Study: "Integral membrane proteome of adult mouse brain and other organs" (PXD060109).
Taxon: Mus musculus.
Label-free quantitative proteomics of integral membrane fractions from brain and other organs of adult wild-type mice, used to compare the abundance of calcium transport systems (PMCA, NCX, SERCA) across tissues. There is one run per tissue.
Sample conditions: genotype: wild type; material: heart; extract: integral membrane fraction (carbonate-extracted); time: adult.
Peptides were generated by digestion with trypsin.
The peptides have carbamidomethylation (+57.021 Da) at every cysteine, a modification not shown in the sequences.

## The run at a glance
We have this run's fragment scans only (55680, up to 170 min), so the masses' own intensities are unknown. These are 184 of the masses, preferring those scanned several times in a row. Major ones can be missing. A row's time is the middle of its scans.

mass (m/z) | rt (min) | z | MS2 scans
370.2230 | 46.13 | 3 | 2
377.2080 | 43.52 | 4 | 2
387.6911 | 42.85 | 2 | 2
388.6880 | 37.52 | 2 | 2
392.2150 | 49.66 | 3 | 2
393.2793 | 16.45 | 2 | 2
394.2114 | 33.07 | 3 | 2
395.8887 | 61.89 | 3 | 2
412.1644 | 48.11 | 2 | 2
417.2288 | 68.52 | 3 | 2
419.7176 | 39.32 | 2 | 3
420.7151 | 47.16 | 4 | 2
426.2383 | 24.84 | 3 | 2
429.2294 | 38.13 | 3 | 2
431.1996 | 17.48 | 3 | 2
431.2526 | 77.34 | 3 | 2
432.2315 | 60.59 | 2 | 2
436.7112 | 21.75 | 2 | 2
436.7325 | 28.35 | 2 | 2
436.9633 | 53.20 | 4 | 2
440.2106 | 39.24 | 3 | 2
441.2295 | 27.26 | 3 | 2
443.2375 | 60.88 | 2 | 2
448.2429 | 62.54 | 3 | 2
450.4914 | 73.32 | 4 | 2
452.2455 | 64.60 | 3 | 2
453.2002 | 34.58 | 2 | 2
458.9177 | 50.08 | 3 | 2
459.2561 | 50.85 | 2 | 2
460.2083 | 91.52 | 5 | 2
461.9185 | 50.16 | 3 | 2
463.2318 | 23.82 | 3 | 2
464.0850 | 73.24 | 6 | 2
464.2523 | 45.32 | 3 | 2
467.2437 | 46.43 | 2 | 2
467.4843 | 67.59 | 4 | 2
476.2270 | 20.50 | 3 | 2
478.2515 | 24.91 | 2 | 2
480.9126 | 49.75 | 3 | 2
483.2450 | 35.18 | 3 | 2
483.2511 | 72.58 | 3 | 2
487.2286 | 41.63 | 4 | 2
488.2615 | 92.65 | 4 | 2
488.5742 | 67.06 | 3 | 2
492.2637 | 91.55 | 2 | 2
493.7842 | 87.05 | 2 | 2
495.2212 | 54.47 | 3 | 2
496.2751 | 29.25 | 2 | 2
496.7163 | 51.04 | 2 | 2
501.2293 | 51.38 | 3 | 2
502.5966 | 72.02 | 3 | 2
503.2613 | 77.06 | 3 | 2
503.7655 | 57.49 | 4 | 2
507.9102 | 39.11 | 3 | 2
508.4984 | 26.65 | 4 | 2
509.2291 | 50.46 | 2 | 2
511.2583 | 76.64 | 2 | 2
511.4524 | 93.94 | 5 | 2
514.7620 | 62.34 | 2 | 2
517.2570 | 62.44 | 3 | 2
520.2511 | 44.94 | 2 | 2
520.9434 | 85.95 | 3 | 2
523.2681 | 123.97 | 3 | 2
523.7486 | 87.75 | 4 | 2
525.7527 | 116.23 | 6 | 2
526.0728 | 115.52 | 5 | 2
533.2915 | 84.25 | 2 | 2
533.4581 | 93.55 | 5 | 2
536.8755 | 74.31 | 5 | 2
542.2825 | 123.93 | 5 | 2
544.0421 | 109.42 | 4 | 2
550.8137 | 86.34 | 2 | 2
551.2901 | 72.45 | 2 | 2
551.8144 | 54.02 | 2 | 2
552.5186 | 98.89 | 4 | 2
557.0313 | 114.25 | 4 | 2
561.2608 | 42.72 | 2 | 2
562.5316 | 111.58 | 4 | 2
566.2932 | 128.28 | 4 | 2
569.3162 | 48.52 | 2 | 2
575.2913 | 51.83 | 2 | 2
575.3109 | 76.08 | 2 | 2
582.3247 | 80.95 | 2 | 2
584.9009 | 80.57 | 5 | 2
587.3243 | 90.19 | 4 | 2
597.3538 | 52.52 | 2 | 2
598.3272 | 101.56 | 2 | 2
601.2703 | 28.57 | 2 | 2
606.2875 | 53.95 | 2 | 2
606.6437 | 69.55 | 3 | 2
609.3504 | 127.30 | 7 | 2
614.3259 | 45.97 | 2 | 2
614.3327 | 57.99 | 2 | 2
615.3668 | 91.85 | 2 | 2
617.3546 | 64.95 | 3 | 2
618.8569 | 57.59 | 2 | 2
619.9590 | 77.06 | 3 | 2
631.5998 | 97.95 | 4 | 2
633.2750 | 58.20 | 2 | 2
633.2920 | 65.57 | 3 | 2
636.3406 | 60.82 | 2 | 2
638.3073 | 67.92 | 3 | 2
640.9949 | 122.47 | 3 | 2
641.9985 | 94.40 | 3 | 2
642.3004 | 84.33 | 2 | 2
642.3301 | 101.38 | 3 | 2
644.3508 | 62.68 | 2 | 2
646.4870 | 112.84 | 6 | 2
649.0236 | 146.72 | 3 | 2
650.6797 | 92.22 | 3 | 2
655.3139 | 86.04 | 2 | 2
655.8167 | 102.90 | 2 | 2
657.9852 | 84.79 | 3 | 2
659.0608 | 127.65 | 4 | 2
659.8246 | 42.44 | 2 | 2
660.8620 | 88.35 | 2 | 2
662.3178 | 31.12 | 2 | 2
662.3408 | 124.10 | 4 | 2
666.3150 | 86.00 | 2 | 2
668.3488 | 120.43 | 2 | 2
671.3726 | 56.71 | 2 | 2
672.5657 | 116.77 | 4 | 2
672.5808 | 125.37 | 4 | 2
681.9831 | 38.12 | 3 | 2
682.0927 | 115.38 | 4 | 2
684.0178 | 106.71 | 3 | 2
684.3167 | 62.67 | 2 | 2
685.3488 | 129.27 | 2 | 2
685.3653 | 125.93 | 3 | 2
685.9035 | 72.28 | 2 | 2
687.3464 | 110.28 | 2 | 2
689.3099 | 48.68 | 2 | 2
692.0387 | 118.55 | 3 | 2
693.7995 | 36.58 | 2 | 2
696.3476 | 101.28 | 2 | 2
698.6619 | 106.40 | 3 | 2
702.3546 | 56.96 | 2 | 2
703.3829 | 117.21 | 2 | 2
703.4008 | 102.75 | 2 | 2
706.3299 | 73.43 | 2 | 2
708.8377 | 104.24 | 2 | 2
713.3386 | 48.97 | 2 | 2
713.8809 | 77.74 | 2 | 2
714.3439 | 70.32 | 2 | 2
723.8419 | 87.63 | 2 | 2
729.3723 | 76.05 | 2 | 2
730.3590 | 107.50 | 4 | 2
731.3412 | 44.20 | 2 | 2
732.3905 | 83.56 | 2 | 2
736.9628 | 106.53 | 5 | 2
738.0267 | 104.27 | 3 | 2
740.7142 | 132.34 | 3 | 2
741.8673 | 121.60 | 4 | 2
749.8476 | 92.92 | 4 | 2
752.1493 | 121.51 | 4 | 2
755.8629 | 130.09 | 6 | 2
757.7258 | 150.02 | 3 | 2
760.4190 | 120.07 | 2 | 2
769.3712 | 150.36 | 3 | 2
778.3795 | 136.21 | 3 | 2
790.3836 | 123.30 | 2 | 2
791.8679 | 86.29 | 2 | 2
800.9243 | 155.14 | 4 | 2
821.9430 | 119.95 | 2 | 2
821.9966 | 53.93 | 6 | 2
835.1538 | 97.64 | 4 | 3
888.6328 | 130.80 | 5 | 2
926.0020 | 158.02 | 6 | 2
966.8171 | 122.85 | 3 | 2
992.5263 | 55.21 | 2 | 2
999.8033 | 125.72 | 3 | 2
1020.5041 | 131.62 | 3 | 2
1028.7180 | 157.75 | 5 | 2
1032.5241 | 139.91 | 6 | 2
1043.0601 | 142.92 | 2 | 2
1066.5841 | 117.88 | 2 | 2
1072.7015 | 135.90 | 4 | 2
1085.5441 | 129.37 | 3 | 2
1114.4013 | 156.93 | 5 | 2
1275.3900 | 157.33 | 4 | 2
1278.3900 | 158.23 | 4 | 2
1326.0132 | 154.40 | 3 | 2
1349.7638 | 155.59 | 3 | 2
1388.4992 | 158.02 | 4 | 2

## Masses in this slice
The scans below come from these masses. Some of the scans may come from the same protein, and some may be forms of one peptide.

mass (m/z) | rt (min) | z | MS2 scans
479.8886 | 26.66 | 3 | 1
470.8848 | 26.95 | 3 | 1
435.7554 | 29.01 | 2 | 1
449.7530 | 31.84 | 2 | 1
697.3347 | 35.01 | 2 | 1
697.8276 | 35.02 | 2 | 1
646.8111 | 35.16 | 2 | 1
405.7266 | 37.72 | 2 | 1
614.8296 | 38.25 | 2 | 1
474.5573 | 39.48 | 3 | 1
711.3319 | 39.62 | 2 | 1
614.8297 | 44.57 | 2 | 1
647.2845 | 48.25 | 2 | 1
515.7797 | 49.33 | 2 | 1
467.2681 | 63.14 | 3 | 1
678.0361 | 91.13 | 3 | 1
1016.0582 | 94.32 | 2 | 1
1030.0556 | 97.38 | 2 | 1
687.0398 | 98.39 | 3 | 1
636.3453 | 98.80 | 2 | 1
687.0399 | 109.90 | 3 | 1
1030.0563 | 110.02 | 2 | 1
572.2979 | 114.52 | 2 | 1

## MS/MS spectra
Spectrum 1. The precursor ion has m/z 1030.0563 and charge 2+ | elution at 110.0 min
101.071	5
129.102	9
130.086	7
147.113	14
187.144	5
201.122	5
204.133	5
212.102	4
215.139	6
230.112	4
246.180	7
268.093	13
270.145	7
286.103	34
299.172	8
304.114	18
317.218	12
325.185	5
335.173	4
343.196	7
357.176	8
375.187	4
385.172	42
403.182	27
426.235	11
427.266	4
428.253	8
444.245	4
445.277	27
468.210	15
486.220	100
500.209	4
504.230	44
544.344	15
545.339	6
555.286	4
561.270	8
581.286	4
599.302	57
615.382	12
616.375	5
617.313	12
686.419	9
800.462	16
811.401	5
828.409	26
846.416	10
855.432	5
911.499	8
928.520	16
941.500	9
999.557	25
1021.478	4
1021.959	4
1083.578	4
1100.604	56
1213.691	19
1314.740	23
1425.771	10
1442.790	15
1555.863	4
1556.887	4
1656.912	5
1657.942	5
Suggested sequence: (fo)-TSSVTLQTITAQNAAVQAVK - medium, 65% or TS(fo)SVTLQTITAQNAAVQAVK - very low, 10% or TSS(fo)VTLQTITAQNAAVQAVK - very low, 10% or T(fo)SSVTLQTITAQNAAVQAVK - very low, 5%
From: MICOS complex subunit Mic60 (Immt, Q8CAQ8)
Assignments under the best match: 147.113 (y1), 246.180 (y2), 317.218 (y3), 445.277 (y4), 544.344 (y5), 615.382 (y6), 686.419 (y7), 800.462 (y8), 928.520 (y9), 999.557 (y10), 1100.604 (y11), 1213.691 (y12), 1314.740 (y13), 1442.790 (y14), 1656.912 (y16), 304.114 (b3), 403.182 (b4), 504.230 (b5), 617.313 (b6), 846.416 (b8), 129.102 (y1-18), 130.086 (y1-17), 427.266 (y4-18), 428.253 (y4-17), 911.499 (y9-17), 1083.578 (y11-17), 1425.771 (y14-17), 286.103 (b3-18), 385.172 (b4-18), 486.220 (b5-18), 599.302 (b6-18), 828.409 (b8-18), 941.500 (b9-18), 375.187 (a4), 187.144 (int. TL-28), 201.122 (int. VT), 212.102 (int. QT-18), 215.139 (int. TL), 230.112 (int. QT), 299.172 (int. AVQ), 325.185 (int. TLQ-18), 343.196 (int. TLQ), 444.245 (int. TLQT), 101.071 (immonium Q)

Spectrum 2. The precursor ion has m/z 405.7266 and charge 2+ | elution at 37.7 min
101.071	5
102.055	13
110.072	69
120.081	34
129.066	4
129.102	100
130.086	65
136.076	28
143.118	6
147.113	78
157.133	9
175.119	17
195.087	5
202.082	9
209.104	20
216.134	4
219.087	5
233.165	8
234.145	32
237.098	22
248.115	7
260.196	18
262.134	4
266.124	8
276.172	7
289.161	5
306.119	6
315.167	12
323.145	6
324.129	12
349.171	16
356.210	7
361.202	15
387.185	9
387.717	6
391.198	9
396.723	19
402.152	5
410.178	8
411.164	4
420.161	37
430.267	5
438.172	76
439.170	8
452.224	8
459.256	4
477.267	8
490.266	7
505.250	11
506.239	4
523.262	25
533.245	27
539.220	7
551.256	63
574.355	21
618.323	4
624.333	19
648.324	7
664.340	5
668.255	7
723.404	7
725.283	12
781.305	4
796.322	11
Suggested sequence: (fo)-AHSNILK - fairly high, 90%
From: MICOS complex subunit Mic60 (Immt, Q8CAQ8)
Assignments: 147.113 (y1), 260.196 (y2), 574.355 (y5), 356.210 (y6^2), 237.098 (b2), 324.129 (b3), 438.172 (b4), 551.256 (b5), 664.340 (b6), 129.102 (y1-18), 130.086 (y1-17), 219.087 (b2-18), 306.119 (b3-18), 420.161 (b4-18), 533.245 (b5-18), 209.104 (a2), 410.178 (a4), 523.262 (a5), 396.723 (precursor-18^2), 202.082 (int. SN), 315.167 (int. SNI), 452.224 (int. HSNI), 110.072 (immonium H)

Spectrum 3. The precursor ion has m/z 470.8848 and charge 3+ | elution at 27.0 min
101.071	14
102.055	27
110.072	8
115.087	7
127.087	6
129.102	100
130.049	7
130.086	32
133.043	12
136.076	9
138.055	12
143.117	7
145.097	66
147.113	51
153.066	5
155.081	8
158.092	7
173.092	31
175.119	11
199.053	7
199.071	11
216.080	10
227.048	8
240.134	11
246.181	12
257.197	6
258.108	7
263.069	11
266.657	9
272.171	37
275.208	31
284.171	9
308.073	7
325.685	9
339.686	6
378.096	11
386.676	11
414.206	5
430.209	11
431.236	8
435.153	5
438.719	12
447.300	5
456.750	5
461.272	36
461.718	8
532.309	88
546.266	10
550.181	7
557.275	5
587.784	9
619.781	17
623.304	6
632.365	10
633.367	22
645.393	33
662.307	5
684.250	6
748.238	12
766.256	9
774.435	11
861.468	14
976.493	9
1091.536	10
Suggested sequence: TAM(ox)DN(deam)SEIAGEKK - high, 99%
From: MICOS complex subunit Mic60 (Immt, Q8CAQ8)
Assignments: 147.113 (y1), 275.208 (y2), 461.272 (y4), 532.309 (y5), 266.657 (y5^2), 645.393 (y6), 774.435 (y7), 861.468 (y8), 431.236 (y8^2), 976.493 (y9), 546.266 (y10^2), 619.781 (y11^2), 173.092 (b2), 435.153 (b4), 550.181 (b5), 766.256 (b7), 129.102 (y1-18), 130.086 (y1-17), 257.197 (y2-18), 587.784 (y11-64^2), 155.081 (b2-18), 748.238 (b7-18), 145.097 (a2), 258.108 (int. AGE), 263.069 (int. M(ox)D), 378.096 (int. M(ox)DN(deam)), 102.055 (immonium E)

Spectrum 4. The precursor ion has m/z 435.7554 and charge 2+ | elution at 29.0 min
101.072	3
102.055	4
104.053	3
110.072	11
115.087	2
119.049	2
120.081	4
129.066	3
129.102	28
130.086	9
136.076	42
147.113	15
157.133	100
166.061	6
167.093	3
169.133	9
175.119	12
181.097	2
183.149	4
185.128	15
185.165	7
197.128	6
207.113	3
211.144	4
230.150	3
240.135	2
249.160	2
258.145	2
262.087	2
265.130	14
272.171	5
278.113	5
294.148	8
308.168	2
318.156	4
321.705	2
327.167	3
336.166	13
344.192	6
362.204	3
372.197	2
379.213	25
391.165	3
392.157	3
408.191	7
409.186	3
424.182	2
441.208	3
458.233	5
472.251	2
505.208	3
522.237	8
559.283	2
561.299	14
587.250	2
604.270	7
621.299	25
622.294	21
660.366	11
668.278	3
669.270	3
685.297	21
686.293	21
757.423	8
Suggested sequence: LPVAQSQK - high, 99%
From: MICOS complex subunit Mic60 (Immt, Q8CAQ8)
Assignments: 147.113 (y1), 362.204 (y3), 561.299 (y5), 660.366 (y6), 757.423 (y7), 379.213 (y7^2), 211.144 (b2), 129.102 (y1-18), 130.086 (y1-17), 258.145 (y2-17), 344.192 (y3-18), 472.251 (y4-18), 183.149 (a2), 101.072 (immonium Q)

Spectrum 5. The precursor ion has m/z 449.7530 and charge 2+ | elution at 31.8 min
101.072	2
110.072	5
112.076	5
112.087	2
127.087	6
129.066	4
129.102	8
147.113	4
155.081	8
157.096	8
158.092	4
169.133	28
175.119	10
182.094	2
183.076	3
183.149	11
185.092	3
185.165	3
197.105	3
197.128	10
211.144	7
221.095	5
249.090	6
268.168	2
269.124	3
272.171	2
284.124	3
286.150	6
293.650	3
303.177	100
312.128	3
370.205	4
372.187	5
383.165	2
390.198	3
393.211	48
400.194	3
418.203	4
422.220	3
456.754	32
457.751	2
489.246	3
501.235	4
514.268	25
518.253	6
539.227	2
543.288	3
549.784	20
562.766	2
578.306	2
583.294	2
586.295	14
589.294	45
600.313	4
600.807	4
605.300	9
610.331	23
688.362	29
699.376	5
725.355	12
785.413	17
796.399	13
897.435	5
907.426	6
Against scan 4, the neutral mass is about 28.00 Da heavier. Recurring here: that scan's b2 and y1. Moved by the same mass, divided by the ion's charge: scan 4's y3 to 390.198, y5 to 589.294, y6 to 688.362, y7 to 785.413, y7^2 to 393.211.
Suggested sequence: LPVAQS(fo)QK - fairly high, 90%
From: MICOS complex subunit Mic60 (Immt, Q8CAQ8)
Assignments: 147.113 (y1), 390.198 (y3), 518.253 (y4), 589.294 (y5), 688.362 (y6), 785.413 (y7), 393.211 (y7^2), 211.144 (b2), 129.102 (y1-18), 372.187 (y3-18), 183.149 (a2), 268.168 (int. PVA), 101.072 (immonium Q)

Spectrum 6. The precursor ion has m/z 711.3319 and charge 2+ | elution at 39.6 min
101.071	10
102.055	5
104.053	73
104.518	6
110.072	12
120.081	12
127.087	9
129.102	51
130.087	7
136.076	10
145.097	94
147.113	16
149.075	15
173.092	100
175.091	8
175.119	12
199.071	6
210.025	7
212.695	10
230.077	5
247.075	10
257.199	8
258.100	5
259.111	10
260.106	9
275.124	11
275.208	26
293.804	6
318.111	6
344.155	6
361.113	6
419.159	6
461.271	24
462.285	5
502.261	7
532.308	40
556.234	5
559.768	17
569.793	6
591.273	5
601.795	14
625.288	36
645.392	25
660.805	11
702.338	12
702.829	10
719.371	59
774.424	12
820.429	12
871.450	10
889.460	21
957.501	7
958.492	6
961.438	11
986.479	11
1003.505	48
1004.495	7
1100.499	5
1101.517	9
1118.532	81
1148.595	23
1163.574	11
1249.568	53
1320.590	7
Compared with scan 3, this peptide measures about 11.02 Da heavier. The peaks in common include that scan's b2, y1, y2, y4, y5 and y6. Shifted by that mass, divided by the ion's charge: scan 3's y11^2 to 625.288.
Suggested sequence: TAMDNS(fo)EIAGEKK - fairly high, 90%
From: MICOS complex subunit Mic60 (Immt, Q8CAQ8)
Assignments: 147.113 (y1), 275.208 (y2), 461.271 (y4), 532.308 (y5), 645.392 (y6), 889.460 (y8), 1003.505 (y9), 502.261 (y9^2), 1118.532 (y10), 559.768 (y10^2), 1249.568 (y11), 625.288 (y11^2), 660.805 (y12^2), 173.092 (b2), 419.159 (b4), 129.102 (y1-18), 130.087 (y1-17), 257.199 (y2-18), 871.450 (y8-18), 986.479 (y9-17), 145.097 (a2), 230.077 (int. DN), 247.075 (int. MD), 318.111 (int. AMD), 102.055 (immonium E), 104.053 (immonium M)

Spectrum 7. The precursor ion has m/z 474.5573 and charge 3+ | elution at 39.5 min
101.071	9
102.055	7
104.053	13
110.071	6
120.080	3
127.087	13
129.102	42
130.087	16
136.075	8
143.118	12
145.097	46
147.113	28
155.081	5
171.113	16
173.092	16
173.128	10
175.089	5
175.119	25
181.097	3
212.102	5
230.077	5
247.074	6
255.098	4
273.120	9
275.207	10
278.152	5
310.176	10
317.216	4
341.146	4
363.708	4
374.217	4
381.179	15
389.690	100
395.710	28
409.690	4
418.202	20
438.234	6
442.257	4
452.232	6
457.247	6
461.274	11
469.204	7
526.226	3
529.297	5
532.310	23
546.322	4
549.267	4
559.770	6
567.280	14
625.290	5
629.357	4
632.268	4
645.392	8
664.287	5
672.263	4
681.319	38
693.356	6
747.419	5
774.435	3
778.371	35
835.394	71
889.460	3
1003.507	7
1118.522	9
Same neutral mass as scan 6, at another charge and at about the same time. The peaks in common include scan 6's y4, y5, y6, y8, y9, y10, y10^2 and y11^2.
Suggested sequence: TAMDNS(fo)EIAGEKK - fairly high, 90%
From: MICOS complex subunit Mic60 (Immt, Q8CAQ8)
Assignments: 147.113 (y1), 275.207 (y2), 461.274 (y4), 532.310 (y5), 645.392 (y6), 774.435 (y7), 889.460 (y8), 1003.507 (y9), 1118.522 (y10), 559.770 (y10^2), 625.290 (y11^2), 173.092 (b2), 129.102 (y1-18), 130.087 (y1-17), 155.081 (b2-18), 145.097 (a2), 102.055 (immonium E), 104.053 (immonium M)

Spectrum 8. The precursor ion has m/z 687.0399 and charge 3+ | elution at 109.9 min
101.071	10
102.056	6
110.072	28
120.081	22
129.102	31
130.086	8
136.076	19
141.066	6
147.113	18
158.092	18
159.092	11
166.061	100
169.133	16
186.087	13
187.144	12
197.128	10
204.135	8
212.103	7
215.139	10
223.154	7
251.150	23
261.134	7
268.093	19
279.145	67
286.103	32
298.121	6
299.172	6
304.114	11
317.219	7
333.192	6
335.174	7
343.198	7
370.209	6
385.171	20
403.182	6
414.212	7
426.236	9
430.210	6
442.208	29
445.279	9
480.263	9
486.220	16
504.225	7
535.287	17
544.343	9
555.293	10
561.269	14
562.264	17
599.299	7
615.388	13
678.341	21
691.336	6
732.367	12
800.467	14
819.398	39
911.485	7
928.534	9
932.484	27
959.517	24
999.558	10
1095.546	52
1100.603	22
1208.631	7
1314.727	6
Suggested sequence: TS(fo)SVTLQTITAQNAAVQAVK - very low, 30% or TSS(fo)VTLQTITAQNAAVQAVK - very low, 30% or (fo)-TSSVTLQTITAQNAAVQAVK - very low, 20% or T(fo)SSVTLQTITAQNAAVQAVK - very low, 10%
From: MICOS complex subunit Mic60 (Immt, Q8CAQ8)
Assignments under the best match: 147.113 (y1), 317.219 (y3), 445.279 (y4), 544.343 (y5), 615.388 (y6), 800.467 (y8), 928.534 (y9), 999.558 (y10), 1100.603 (y11), 1314.727 (y13), 304.114 (b3), 403.182 (b4), 504.225 (b5), 959.517 (b9), 129.102 (y1-18), 130.086 (y1-17), 911.485 (y9-17), 286.103 (b3-18), 385.171 (b4-18), 486.220 (b5-18), 599.299 (b6-18), 299.172 (int. AVQ), 343.198 (int. TLQ), 370.209 (int. AAVQ), 101.071 (immonium Q)

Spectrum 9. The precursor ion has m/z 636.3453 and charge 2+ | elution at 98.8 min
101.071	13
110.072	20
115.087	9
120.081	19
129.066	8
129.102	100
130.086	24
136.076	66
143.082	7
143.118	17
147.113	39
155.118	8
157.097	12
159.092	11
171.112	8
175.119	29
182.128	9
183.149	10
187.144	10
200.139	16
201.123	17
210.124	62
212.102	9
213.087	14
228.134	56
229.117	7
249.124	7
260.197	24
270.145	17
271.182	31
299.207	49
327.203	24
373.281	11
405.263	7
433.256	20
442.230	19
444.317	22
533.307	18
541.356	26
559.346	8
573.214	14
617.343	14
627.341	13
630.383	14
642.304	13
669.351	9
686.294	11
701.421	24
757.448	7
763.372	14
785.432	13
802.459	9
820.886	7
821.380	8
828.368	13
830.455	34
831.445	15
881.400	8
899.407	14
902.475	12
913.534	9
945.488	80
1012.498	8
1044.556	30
Suggested sequence: (fo)-KAVDEAADALLK - fairly high, 90%
From: MICOS complex subunit Mic60 (Immt, Q8CAQ8)
Assignments: 147.113 (y1), 260.197 (y2), 373.281 (y3), 444.317 (y4), 559.346 (y5), 630.383 (y6), 701.421 (y7), 830.455 (y8), 945.488 (y9), 1044.556 (y10), 157.097 (b1), 228.134 (b2), 327.203 (b3), 442.230 (b4), 642.304 (b6), 828.368 (b8), 899.407 (b9), 1012.498 (b10), 130.086 (y1-17), 210.124 (b2-18), 881.400 (b9-18), 129.102 (a1), 200.139 (a2), 299.207 (a3), 627.341 (precursor-18^2), 115.087 (int. AA-28), 143.082 (int. AA), 143.118 (int. AV-28), 171.112 (int. AV)

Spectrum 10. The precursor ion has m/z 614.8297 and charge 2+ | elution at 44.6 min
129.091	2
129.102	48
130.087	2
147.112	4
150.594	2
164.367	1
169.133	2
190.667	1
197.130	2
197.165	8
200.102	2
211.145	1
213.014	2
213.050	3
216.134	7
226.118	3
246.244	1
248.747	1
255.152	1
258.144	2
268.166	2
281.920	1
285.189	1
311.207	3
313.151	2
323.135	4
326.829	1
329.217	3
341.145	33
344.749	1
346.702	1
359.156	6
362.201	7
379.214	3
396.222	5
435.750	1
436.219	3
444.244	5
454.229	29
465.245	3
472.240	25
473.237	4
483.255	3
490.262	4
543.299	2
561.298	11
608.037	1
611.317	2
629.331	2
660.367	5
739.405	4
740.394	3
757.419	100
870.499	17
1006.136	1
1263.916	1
Relative to scan 4, this peptide measures about 358.15 Da heavier. Shared peaks include that scan's y1, y3, y5, y6, y7 and y7^2.
Suggested sequence: (fo)-DSKLPVAQSQK - medium, 65% or DS(fo)KLPVAQSQK - very low, 20%
From: MICOS complex subunit Mic60 (Immt, Q8CAQ8)
Assignments under the best match: 147.112 (y1), 362.201 (y3), 490.262 (y4), 561.298 (y5), 660.367 (y6), 757.419 (y7), 379.214 (y7^2), 870.499 (y8), 435.750 (y8^2), 359.156 (b3), 472.240 (b4), 739.405 (b7), 129.102 (y1-18), 130.087 (y1-17), 258.144 (y2-17), 473.237 (y4-17), 740.394 (y7-17), 213.050 (b2-18), 341.145 (b3-18), 454.229 (b4-18), 444.244 (a4), 169.133 (int. PV-28), 197.130 (int. PV), 200.102 (int. AQ), 211.145 (int. LP), 216.134 (int. SK), 268.166 (int. PVA), 311.207 (int. SKL-18), 329.217 (int. SKL), 396.222 (int. PVAQ), 483.255 (int. PVAQS), 611.317 (int. PVAQSQ)

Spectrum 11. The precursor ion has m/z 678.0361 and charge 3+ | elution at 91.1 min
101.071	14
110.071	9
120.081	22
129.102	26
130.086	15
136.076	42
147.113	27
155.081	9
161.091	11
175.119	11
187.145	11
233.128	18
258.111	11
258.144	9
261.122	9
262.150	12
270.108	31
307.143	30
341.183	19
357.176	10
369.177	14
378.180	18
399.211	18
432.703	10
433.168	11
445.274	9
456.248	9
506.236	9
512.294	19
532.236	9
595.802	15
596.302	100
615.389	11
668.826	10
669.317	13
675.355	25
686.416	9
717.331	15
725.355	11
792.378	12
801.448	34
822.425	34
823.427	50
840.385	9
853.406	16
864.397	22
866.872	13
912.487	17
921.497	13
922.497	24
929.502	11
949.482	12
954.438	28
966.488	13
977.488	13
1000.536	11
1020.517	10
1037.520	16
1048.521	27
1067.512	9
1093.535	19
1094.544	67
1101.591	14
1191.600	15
Suggested sequence: TSSVTLQTITAQN(deam)AAVQAVK - fairly high, 90%
From: MICOS complex subunit Mic60 (Immt, Q8CAQ8)
Assignments: 147.113 (y1), 445.274 (y4), 615.389 (y6), 686.416 (y7), 801.448 (y8), 929.502 (y9), 1000.536 (y10), 1101.591 (y11), 922.497 (y18^2), 129.102 (y1-18), 130.086 (y1-17), 912.487 (y9-17), 258.111 (b3-18), 357.176 (b4-18), 161.091 (a2), 101.071 (immonium Q)

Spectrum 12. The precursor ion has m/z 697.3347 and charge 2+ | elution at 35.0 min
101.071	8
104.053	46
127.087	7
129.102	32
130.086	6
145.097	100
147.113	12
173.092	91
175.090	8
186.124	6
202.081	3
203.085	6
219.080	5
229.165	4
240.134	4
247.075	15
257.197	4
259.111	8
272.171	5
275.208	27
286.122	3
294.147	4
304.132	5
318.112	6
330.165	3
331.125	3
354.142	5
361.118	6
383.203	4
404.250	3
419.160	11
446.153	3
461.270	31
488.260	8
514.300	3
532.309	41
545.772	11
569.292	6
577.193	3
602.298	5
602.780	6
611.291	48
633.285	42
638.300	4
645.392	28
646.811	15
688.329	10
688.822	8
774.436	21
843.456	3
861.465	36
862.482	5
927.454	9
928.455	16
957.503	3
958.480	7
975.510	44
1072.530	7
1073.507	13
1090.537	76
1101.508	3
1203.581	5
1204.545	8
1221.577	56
Compared with scan 6, the neutral mass is about 27.99 Da lighter. Shared peaks include that scan's b2, b4, y1, y2, y4, y5 and y6. Shifted by that mass, divided by the ion's charge: scan 6's y8 to 861.465, y9 to 975.510, y9^2 to 488.260, y10 to 1090.537, y10^2 to 545.772.
Suggested sequence: TAMDNSEIAGEKK - high, 99%
From: MICOS complex subunit Mic60 (Immt, Q8CAQ8)
Assignments: 147.113 (y1), 275.208 (y2), 404.250 (y3), 461.270 (y4), 532.309 (y5), 645.392 (y6), 774.436 (y7), 861.465 (y8), 975.510 (y9), 488.260 (y9^2), 1090.537 (y10), 545.772 (y10^2), 1221.577 (y11), 611.291 (y11^2), 646.811 (y12^2), 173.092 (b2), 304.132 (b3), 419.160 (b4), 129.102 (y1-18), 130.086 (y1-17), 257.197 (y2-18), 514.300 (y5-18), 843.456 (y8-18), 957.503 (y9-18), 958.480 (y9-17), 1072.530 (y10-18), 1073.507 (y10-17), 1204.545 (y11-17), 602.780 (y11-17^2), 638.300 (y12-17^2), 286.122 (b3-18), 145.097 (a2), 688.329 (precursor-18^2), 688.822 (precursor-17^2), 175.090 (int. AM-28), 202.081 (int. NS), 203.085 (int. AM), 219.080 (int. MD-28), 247.075 (int. MD), 318.112 (int. AMD), 330.165 (int. SEI), 331.125 (int. NSE), 361.118 (int. MDN), 446.153 (int. DNSE), 104.053 (immonium M)

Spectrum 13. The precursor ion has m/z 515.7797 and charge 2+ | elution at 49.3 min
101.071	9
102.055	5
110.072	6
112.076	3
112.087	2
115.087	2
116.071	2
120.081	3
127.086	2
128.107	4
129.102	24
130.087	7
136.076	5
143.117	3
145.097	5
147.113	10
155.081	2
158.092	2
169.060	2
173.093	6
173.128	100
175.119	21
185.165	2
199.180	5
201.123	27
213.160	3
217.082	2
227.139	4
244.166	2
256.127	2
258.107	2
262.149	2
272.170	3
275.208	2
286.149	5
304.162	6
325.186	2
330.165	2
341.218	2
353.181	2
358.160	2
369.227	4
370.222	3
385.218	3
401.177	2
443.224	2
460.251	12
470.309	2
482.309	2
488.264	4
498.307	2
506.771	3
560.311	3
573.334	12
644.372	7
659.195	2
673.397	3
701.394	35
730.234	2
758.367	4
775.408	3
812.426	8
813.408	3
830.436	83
Suggested sequence: TVEGALK(fo)ER - fairly high, 90%
From: MICOS complex subunit Mic60 (Immt, Q8CAQ8)
Assignments: 175.119 (y1), 304.162 (y2), 460.251 (y3), 573.334 (y4), 644.372 (y5), 701.394 (y6), 830.436 (y7), 201.123 (b2), 330.165 (b3), 158.092 (y1-17), 286.149 (y2-18), 443.224 (y3-17), 812.426 (y7-18), 813.408 (y7-17), 173.128 (a2), 506.771 (precursor-18^2), 258.107 (int. EGA), 341.218 (int. ALK(fo)), 102.055 (immonium E), 112.087 (immonium R-17)

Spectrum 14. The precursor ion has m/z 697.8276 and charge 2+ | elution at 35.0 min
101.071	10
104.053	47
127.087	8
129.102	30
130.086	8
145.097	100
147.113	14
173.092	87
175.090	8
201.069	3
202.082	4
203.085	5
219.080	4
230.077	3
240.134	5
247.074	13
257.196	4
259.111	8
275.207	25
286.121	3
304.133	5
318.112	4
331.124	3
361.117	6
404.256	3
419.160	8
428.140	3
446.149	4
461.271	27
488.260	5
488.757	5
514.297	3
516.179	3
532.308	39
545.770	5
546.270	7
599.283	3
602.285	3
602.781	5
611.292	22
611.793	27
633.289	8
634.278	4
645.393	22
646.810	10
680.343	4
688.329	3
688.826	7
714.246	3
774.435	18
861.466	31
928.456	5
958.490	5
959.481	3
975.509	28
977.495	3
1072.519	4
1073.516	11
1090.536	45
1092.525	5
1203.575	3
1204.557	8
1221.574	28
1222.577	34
Suggested sequence: TAMDNSEIAGEKK selected as M+1 - fairly high, 90%
From: MICOS complex subunit Mic60 (Immt, Q8CAQ8)
Assignments: 147.113 (y1), 275.207 (y2), 461.271 (y4), 532.308 (y5), 645.393 (y6), 774.435 (y7), 861.466 (y8), 975.509 (y9), 488.260 (y9^2), 1090.536 (y10), 545.770 (y10^2), 1221.574 (y11), 611.292 (y11^2), 646.810 (y12^2), 173.092 (b2), 304.133 (b3), 419.160 (b4), 129.102 (y1-18), 130.086 (y1-17), 257.196 (y2-18), 514.297 (y5-18), 958.490 (y9-17), 1072.519 (y10-18), 1073.516 (y10-17), 1203.575 (y11-18), 1204.557 (y11-17), 602.285 (y11-18^2), 602.781 (y11-17^2), 286.121 (b3-18), 516.179 (b5-17), 145.097 (a2), 688.329 (precursor-18^2), 688.826 (precursor-17^2), 175.090 (int. AM-28), 202.082 (int. NS), 203.085 (int. AM), 219.080 (int. MD-28), 230.077 (int. DN), 247.074 (int. MD), 318.112 (int. AMD), 331.124 (int. NSE), 361.117 (int. MDN), 446.149 (int. DNSE), 104.053 (immonium M), 488.757 (y9^2 M+1), 546.270 (y10^2 M+1), 611.793 (y11^2 M+1), 1222.577 (y11 M+1)

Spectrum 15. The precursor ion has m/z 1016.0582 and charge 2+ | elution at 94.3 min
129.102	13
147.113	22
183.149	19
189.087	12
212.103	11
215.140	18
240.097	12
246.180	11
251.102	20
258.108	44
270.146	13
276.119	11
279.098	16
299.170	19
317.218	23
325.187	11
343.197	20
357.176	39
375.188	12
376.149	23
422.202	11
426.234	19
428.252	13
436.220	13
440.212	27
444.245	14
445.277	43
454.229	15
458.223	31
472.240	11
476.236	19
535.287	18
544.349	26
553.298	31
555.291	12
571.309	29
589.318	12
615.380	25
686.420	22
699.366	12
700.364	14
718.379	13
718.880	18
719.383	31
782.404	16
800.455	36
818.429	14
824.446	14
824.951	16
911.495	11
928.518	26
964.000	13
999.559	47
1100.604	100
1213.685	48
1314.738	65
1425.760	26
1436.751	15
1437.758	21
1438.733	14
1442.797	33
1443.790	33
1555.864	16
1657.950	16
Against scan 11, this peptide measures about 0.98 Da lighter. Shared peaks include scan 11's y1, y4, y6 and y7. Shifted by that mass: that scan's y8 to 800.455, y9 to 928.518, y10 to 999.559, y11 to 1100.604.
Suggested sequence: TSSVTLQTITAQNAAVQAVK - high, 99%
From: MICOS complex subunit Mic60 (Immt, Q8CAQ8)
Assignments: 147.113 (y1), 246.180 (y2), 317.218 (y3), 445.277 (y4), 544.349 (y5), 615.380 (y6), 686.420 (y7), 800.455 (y8), 928.518 (y9), 999.559 (y10), 1100.604 (y11), 1213.685 (y12), 1314.738 (y13), 1442.797 (y14), 1555.864 (y15), 189.087 (b2), 276.119 (b3), 375.188 (b4), 476.236 (b5), 589.318 (b6), 818.429 (b8), 129.102 (y1-18), 428.252 (y4-17), 911.495 (y9-17), 1425.760 (y14-17), 258.108 (b3-18), 357.176 (b4-18), 458.223 (b5-18), 571.309 (b6-18), 699.366 (b7-18), 215.140 (int. TL), 299.170 (int. AVQ), 325.187 (int. TLQ-18), 343.197 (int. TLQ), 444.245 (int. TLQT), 1443.790 (y14 M+1)

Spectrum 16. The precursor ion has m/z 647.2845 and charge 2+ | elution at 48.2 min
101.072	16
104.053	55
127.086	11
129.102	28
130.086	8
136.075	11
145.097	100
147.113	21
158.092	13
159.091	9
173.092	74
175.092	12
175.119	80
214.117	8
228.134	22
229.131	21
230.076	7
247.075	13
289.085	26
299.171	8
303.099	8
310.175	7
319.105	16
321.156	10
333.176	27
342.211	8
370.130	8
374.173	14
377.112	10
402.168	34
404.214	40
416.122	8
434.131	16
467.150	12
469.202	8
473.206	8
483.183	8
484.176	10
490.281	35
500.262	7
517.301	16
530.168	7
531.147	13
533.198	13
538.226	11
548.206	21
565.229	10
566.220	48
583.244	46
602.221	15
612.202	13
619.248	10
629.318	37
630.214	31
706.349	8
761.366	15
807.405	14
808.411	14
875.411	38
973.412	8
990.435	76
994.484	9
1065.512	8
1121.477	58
Against scan 6, the neutral mass is about 128.09 Da lighter. The peaks in common include that scan's b2 and y1. Moved by the same mass: that scan's y4 to 333.176 (y3 here), y5 to 404.214 (y4 here), y6 to 517.301 (y5 here), y8 to 761.366 (y7 here), y9 to 875.411 (y8 here).
Suggested sequence: TAMDNS(fo)EIAGEK - fairly high, 85%
From: MICOS complex subunit Mic60 (Immt, Q8CAQ8)
Assignments: 147.113 (y1), 333.176 (y3), 404.214 (y4), 517.301 (y5), 761.366 (y7), 875.411 (y8), 990.435 (y9), 1121.477 (y10), 173.092 (b2), 533.198 (b5), 129.102 (y1-18), 130.086 (y1-17), 629.318 (y6-17), 973.412 (y9-17), 630.214 (b6-18), 145.097 (a2), 230.076 (int. DN), 247.075 (int. MD), 104.053 (immonium M)

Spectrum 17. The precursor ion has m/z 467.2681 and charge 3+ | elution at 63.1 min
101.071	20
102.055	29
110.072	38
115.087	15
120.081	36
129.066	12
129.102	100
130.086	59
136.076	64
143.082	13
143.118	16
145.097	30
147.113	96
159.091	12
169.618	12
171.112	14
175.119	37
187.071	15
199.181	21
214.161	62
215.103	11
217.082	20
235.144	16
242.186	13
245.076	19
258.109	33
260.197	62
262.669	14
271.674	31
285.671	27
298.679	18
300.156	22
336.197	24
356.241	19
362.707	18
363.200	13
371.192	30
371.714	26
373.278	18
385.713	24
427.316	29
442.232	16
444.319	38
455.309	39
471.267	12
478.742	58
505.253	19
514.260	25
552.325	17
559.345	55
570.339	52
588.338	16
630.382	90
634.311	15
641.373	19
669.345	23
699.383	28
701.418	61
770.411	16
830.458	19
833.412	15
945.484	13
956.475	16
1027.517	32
Against scan 9, the neutral mass is about 128.11 Da heavier. Shared peaks include that scan's y2, y3, y4, y5, y6, y7, y8 and y9. Moved by the same mass: that scan's b2 to 356.241 (b3 here), b3 to 455.309 (b4 here), b4 to 570.339 (b5 here), b6 to 770.411 (b7 here), b8 to 956.475 (b9 here).
Suggested sequence: RKAVDEAADALLK - high, 99%
From: MICOS complex subunit Mic60 (Immt, Q8CAQ8)
Assignments: 147.113 (y1), 260.197 (y2), 373.278 (y3), 444.319 (y4), 559.345 (y5), 630.382 (y6), 701.418 (y7), 830.458 (y8), 945.484 (y9), 356.241 (b3), 455.309 (b4), 570.339 (b5), 285.671 (b5^2), 699.383 (b6), 770.411 (b7), 385.713 (b7^2), 956.475 (b9), 478.742 (b9^2), 1027.517 (b10), 514.260 (b10^2), 129.102 (y1-18), 130.086 (y1-17), 242.186 (y2-18), 169.618 (b3-18^2), 552.325 (b5-18), 505.253 (b10-18^2), 427.316 (a4), 115.087 (int. AA-28), 143.082 (int. AA), 143.118 (int. AV-28), 171.112 (int. AV), 187.071 (int. AD), 215.103 (int. VD), 217.082 (int. DE-28), 245.076 (int. DE), 258.109 (int. AAD), 300.156 (int. DAL), 371.192 (int. ADAL), 102.055 (immonium E)

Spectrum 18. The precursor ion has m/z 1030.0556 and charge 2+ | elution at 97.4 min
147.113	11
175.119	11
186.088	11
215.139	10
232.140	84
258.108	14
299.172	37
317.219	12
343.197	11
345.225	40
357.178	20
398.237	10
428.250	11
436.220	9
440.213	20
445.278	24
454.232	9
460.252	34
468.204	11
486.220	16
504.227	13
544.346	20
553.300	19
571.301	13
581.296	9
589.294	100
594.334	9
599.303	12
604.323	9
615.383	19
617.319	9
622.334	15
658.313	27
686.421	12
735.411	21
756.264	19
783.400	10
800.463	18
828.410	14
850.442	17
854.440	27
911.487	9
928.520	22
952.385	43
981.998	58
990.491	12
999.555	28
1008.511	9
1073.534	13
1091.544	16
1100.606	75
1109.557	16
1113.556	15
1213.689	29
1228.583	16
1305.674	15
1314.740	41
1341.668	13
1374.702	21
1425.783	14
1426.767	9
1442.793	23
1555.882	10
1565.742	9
Relative to scan 15, this peptide measures about 27.99 Da heavier. The peaks in common include scan 15's y8, y9, y10, y11, y12, y13, y14 and y15. Shifted by that mass: scan 15's b5 to 504.227, b6 to 617.319.
Suggested sequence: TSSVT(fo)LQTITAQNAAVQAVK - fairly high, 90%
From: MICOS complex subunit Mic60 (Immt, Q8CAQ8)
Assignments: 147.113 (y1), 317.219 (y3), 445.278 (y4), 544.346 (y5), 615.383 (y6), 686.421 (y7), 800.463 (y8), 928.520 (y9), 999.555 (y10), 1100.606 (y11), 1213.689 (y12), 1314.740 (y13), 1442.793 (y14), 1555.882 (y15), 504.227 (b5), 617.319 (b6), 428.250 (y4-17), 911.487 (y9-17), 1425.783 (y14-17), 258.108 (b3-18), 357.178 (b4-18), 486.220 (b5-18), 599.303 (b6-18), 828.410 (b8-18), 299.172 (int. AVQ), 343.197 (int. LQT), 398.237 (int. VQAV)

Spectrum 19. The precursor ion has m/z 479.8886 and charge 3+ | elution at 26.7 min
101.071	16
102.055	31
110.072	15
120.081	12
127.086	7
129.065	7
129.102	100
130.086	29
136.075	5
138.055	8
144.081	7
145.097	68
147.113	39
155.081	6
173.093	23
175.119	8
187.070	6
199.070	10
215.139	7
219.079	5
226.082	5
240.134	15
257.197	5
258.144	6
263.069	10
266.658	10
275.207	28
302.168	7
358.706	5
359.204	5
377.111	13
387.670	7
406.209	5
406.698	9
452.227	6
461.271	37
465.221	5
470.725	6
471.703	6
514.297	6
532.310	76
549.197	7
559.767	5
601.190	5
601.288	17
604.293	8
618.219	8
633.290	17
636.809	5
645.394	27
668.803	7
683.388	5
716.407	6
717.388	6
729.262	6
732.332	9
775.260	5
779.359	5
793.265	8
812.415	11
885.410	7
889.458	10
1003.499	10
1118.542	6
Relative to scan 7, this peptide measures about 15.99 Da heavier. Recurring here: that scan's y2, y4, y5, y6, y8, y9, y10 and y10^2. Shifted by that mass, divided by the ion's charge: that scan's y11^2 to 633.290.
Suggested sequence: TAM(ox)DNS(fo)EIAGEKK - fairly high, 85%
From: MICOS complex subunit Mic60 (Immt, Q8CAQ8)
Assignments: 147.113 (y1), 275.207 (y2), 461.271 (y4), 532.310 (y5), 266.658 (y5^2), 645.394 (y6), 889.458 (y8), 1003.499 (y9), 1118.542 (y10), 559.767 (y10^2), 633.290 (y11^2), 668.803 (y12^2), 173.093 (b2), 549.197 (b5), 793.265 (b7), 129.102 (y1-18), 130.086 (y1-17), 257.197 (y2-18), 514.297 (y5-18), 258.144 (y5-17^2), 601.288 (y11-64^2), 636.809 (y12-64^2), 155.081 (b2-18), 775.260 (b7-18), 145.097 (a2), 101.071 (int. AG-28), 129.065 (int. AG), 187.070 (int. GE), 219.079 (int. AM(ox)), 263.069 (int. M(ox)D), 377.111 (int. M(ox)DN), 102.055 (immonium E)

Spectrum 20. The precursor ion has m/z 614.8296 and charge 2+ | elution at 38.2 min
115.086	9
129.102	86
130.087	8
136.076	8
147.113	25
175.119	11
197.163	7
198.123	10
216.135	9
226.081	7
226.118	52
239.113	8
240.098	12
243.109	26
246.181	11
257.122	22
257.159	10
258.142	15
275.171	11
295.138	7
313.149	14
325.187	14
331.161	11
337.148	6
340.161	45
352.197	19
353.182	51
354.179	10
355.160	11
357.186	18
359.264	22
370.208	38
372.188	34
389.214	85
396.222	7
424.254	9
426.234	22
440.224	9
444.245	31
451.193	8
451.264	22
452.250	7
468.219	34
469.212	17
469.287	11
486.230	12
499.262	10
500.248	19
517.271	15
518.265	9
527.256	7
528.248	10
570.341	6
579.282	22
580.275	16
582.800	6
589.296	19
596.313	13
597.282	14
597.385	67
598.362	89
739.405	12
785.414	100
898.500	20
Suggested sequence: no reliable match

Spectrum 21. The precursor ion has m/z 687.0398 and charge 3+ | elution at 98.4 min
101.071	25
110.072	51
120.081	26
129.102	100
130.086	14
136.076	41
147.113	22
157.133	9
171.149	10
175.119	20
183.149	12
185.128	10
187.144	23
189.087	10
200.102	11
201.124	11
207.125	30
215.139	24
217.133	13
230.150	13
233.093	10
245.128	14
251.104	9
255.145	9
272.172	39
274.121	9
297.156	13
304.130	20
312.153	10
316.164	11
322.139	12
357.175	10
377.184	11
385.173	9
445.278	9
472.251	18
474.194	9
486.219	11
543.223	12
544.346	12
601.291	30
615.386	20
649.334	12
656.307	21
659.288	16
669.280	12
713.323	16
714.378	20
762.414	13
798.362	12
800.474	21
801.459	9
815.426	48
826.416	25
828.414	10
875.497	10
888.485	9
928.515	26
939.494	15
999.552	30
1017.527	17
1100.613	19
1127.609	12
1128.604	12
Suggested sequence: TSS(fo)VTLQTITAQNAAVQAVK - very low, 25% or TSSVT(fo)LQTITAQNAAVQAVK - very low, 5%
From: MICOS complex subunit Mic60 (Immt, Q8CAQ8), if the peptide is right
Assignments under the best match: 147.113 (y1), 445.278 (y4), 544.346 (y5), 615.386 (y6), 800.474 (y8), 928.515 (y9), 999.552 (y10), 1100.613 (y11), 189.087 (b2), 129.102 (y1-18), 130.086 (y1-17), 385.173 (b4-18), 486.219 (b5-18), 828.414 (b8-18), 101.071 (immonium Q)

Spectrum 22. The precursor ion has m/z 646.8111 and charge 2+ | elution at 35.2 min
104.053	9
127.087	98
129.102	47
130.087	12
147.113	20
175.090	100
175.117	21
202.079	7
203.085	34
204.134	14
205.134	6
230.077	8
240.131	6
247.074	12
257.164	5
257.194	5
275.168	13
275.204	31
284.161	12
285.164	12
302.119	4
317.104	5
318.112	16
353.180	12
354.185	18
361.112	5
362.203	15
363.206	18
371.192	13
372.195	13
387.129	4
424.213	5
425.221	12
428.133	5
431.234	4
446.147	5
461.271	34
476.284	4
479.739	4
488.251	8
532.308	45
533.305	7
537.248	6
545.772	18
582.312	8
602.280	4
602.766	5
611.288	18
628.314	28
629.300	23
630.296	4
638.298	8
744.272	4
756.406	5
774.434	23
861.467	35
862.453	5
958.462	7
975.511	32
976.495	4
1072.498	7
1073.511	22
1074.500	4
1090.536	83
Compared with scan 12, the neutral mass is about 101.05 Da lighter. Recurring here: scan 12's y4, y5, y7, y8, y9, y10, y10^2 and y11^2. Moved by the same mass: that scan's b3 to 203.085 (b2 here), b4 to 318.112 (b3 here).
Suggested sequence: AMDNSEIAGEKK - high, 99%
From: MICOS complex subunit Mic60 (Immt, Q8CAQ8)
Assignments: 147.113 (y1), 275.204 (y2), 461.271 (y4), 532.308 (y5), 774.434 (y7), 861.467 (y8), 431.234 (y8^2), 975.511 (y9), 1090.536 (y10), 545.772 (y10^2), 611.288 (y11^2), 203.085 (b2), 318.112 (b3), 129.102 (y1-18), 130.087 (y1-17), 1073.511 (y10-17), 175.090 (a2), 638.298 (precursor-17^2), 230.077 (int. DN), 247.074 (int. MD), 371.192 (int. EIAG), 104.053 (immonium M)

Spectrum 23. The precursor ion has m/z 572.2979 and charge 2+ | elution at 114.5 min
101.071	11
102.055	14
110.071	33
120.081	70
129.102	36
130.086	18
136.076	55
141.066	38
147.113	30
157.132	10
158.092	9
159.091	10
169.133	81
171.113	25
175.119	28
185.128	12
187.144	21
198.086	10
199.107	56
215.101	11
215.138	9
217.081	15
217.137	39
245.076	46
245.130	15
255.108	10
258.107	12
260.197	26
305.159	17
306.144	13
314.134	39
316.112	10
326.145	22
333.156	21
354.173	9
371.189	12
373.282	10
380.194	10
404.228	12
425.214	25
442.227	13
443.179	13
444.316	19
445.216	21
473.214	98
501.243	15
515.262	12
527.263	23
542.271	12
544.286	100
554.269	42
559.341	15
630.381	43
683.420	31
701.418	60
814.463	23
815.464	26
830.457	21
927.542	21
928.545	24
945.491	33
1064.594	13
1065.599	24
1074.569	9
Against scan 9, this peptide measures about 128.09 Da lighter. The peaks in common include that scan's y2, y3, y4, y5, y6, y7, y8 and y9. Shifted by that mass: that scan's b3 to 199.107 (b2 here), b4 to 314.134 (b3 here).
Suggested sequence: (fo)-AVDEAADALLK - fairly high, 85%
From: MICOS complex subunit Mic60 (Immt, Q8CAQ8)
Assignments: 147.113 (y1), 260.197 (y2), 373.282 (y3), 444.316 (y4), 559.341 (y5), 630.381 (y6), 701.418 (y7), 830.457 (y8), 945.491 (y9), 199.107 (b2), 314.134 (b3), 443.179 (b4), 129.102 (y1-18), 130.086 (y1-17), 171.113 (a2), 258.107 (int. AAD), 316.112 (int. DEA), 371.189 (int. ADAL), 102.055 (immonium E)

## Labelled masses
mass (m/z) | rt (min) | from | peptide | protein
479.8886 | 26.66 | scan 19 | TAM(ox)DNS(fo)EIAGEKK | Immt
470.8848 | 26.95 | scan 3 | TAM(ox)DN(deam)SEIAGEKK | Immt
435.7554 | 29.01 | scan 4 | LPVAQSQK | Immt
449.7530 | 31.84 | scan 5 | LPVAQS(fo)QK | Immt
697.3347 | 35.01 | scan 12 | TAMDNSEIAGEKK | Immt
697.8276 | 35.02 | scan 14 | TAMDNSEIAGEKK selected as M+1 | Immt
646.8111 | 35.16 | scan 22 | AMDNSEIAGEKK | Immt
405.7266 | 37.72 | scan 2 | (fo)-AHSNILK | Immt
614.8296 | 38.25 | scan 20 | unknown | -
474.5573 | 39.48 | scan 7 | TAMDNS(fo)EIAGEKK | Immt
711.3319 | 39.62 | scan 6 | TAMDNS(fo)EIAGEKK | Immt
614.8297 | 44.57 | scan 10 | (fo)-DSKLPVAQSQK (site uncertain) | Immt
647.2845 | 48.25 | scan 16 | TAMDNS(fo)EIAGEK | Immt
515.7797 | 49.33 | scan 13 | TVEGALK(fo)ER | Immt
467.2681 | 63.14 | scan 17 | RKAVDEAADALLK | Immt
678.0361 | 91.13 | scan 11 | TSSVTLQTITAQN(deam)AAVQAVK | Immt
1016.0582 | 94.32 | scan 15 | TSSVTLQTITAQNAAVQAVK | Immt
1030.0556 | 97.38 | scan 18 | TSSVT(fo)LQTITAQNAAVQAVK | Immt
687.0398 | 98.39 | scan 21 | TSS(fo)VTLQTITAQNAAVQAVK (only a guess) | Immt, if the peptide is right
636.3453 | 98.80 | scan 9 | (fo)-KAVDEAADALLK | Immt
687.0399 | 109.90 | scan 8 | TS(fo)SVTLQTITAQNAAVQAVK (site uncertain) | Immt
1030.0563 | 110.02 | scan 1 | (fo)-TSSVTLQTITAQNAAVQAVK (site uncertain) | Immt
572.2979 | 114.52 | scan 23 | (fo)-AVDEAADALLK | Immt

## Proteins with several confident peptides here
- Scans 1, 2, 3, 4, 5, 6, 7, 8, 9, 10, 11, 12, 13, 14, 15, 16, 17, 18, 19, 22 and 23: 11 peptides of MICOS complex subunit Mic60 (Immt, Q8CAQ8). These scans cover residues 120-130, 230-269 and 275-296 of its 757 residues. Scan 21 may belong here too.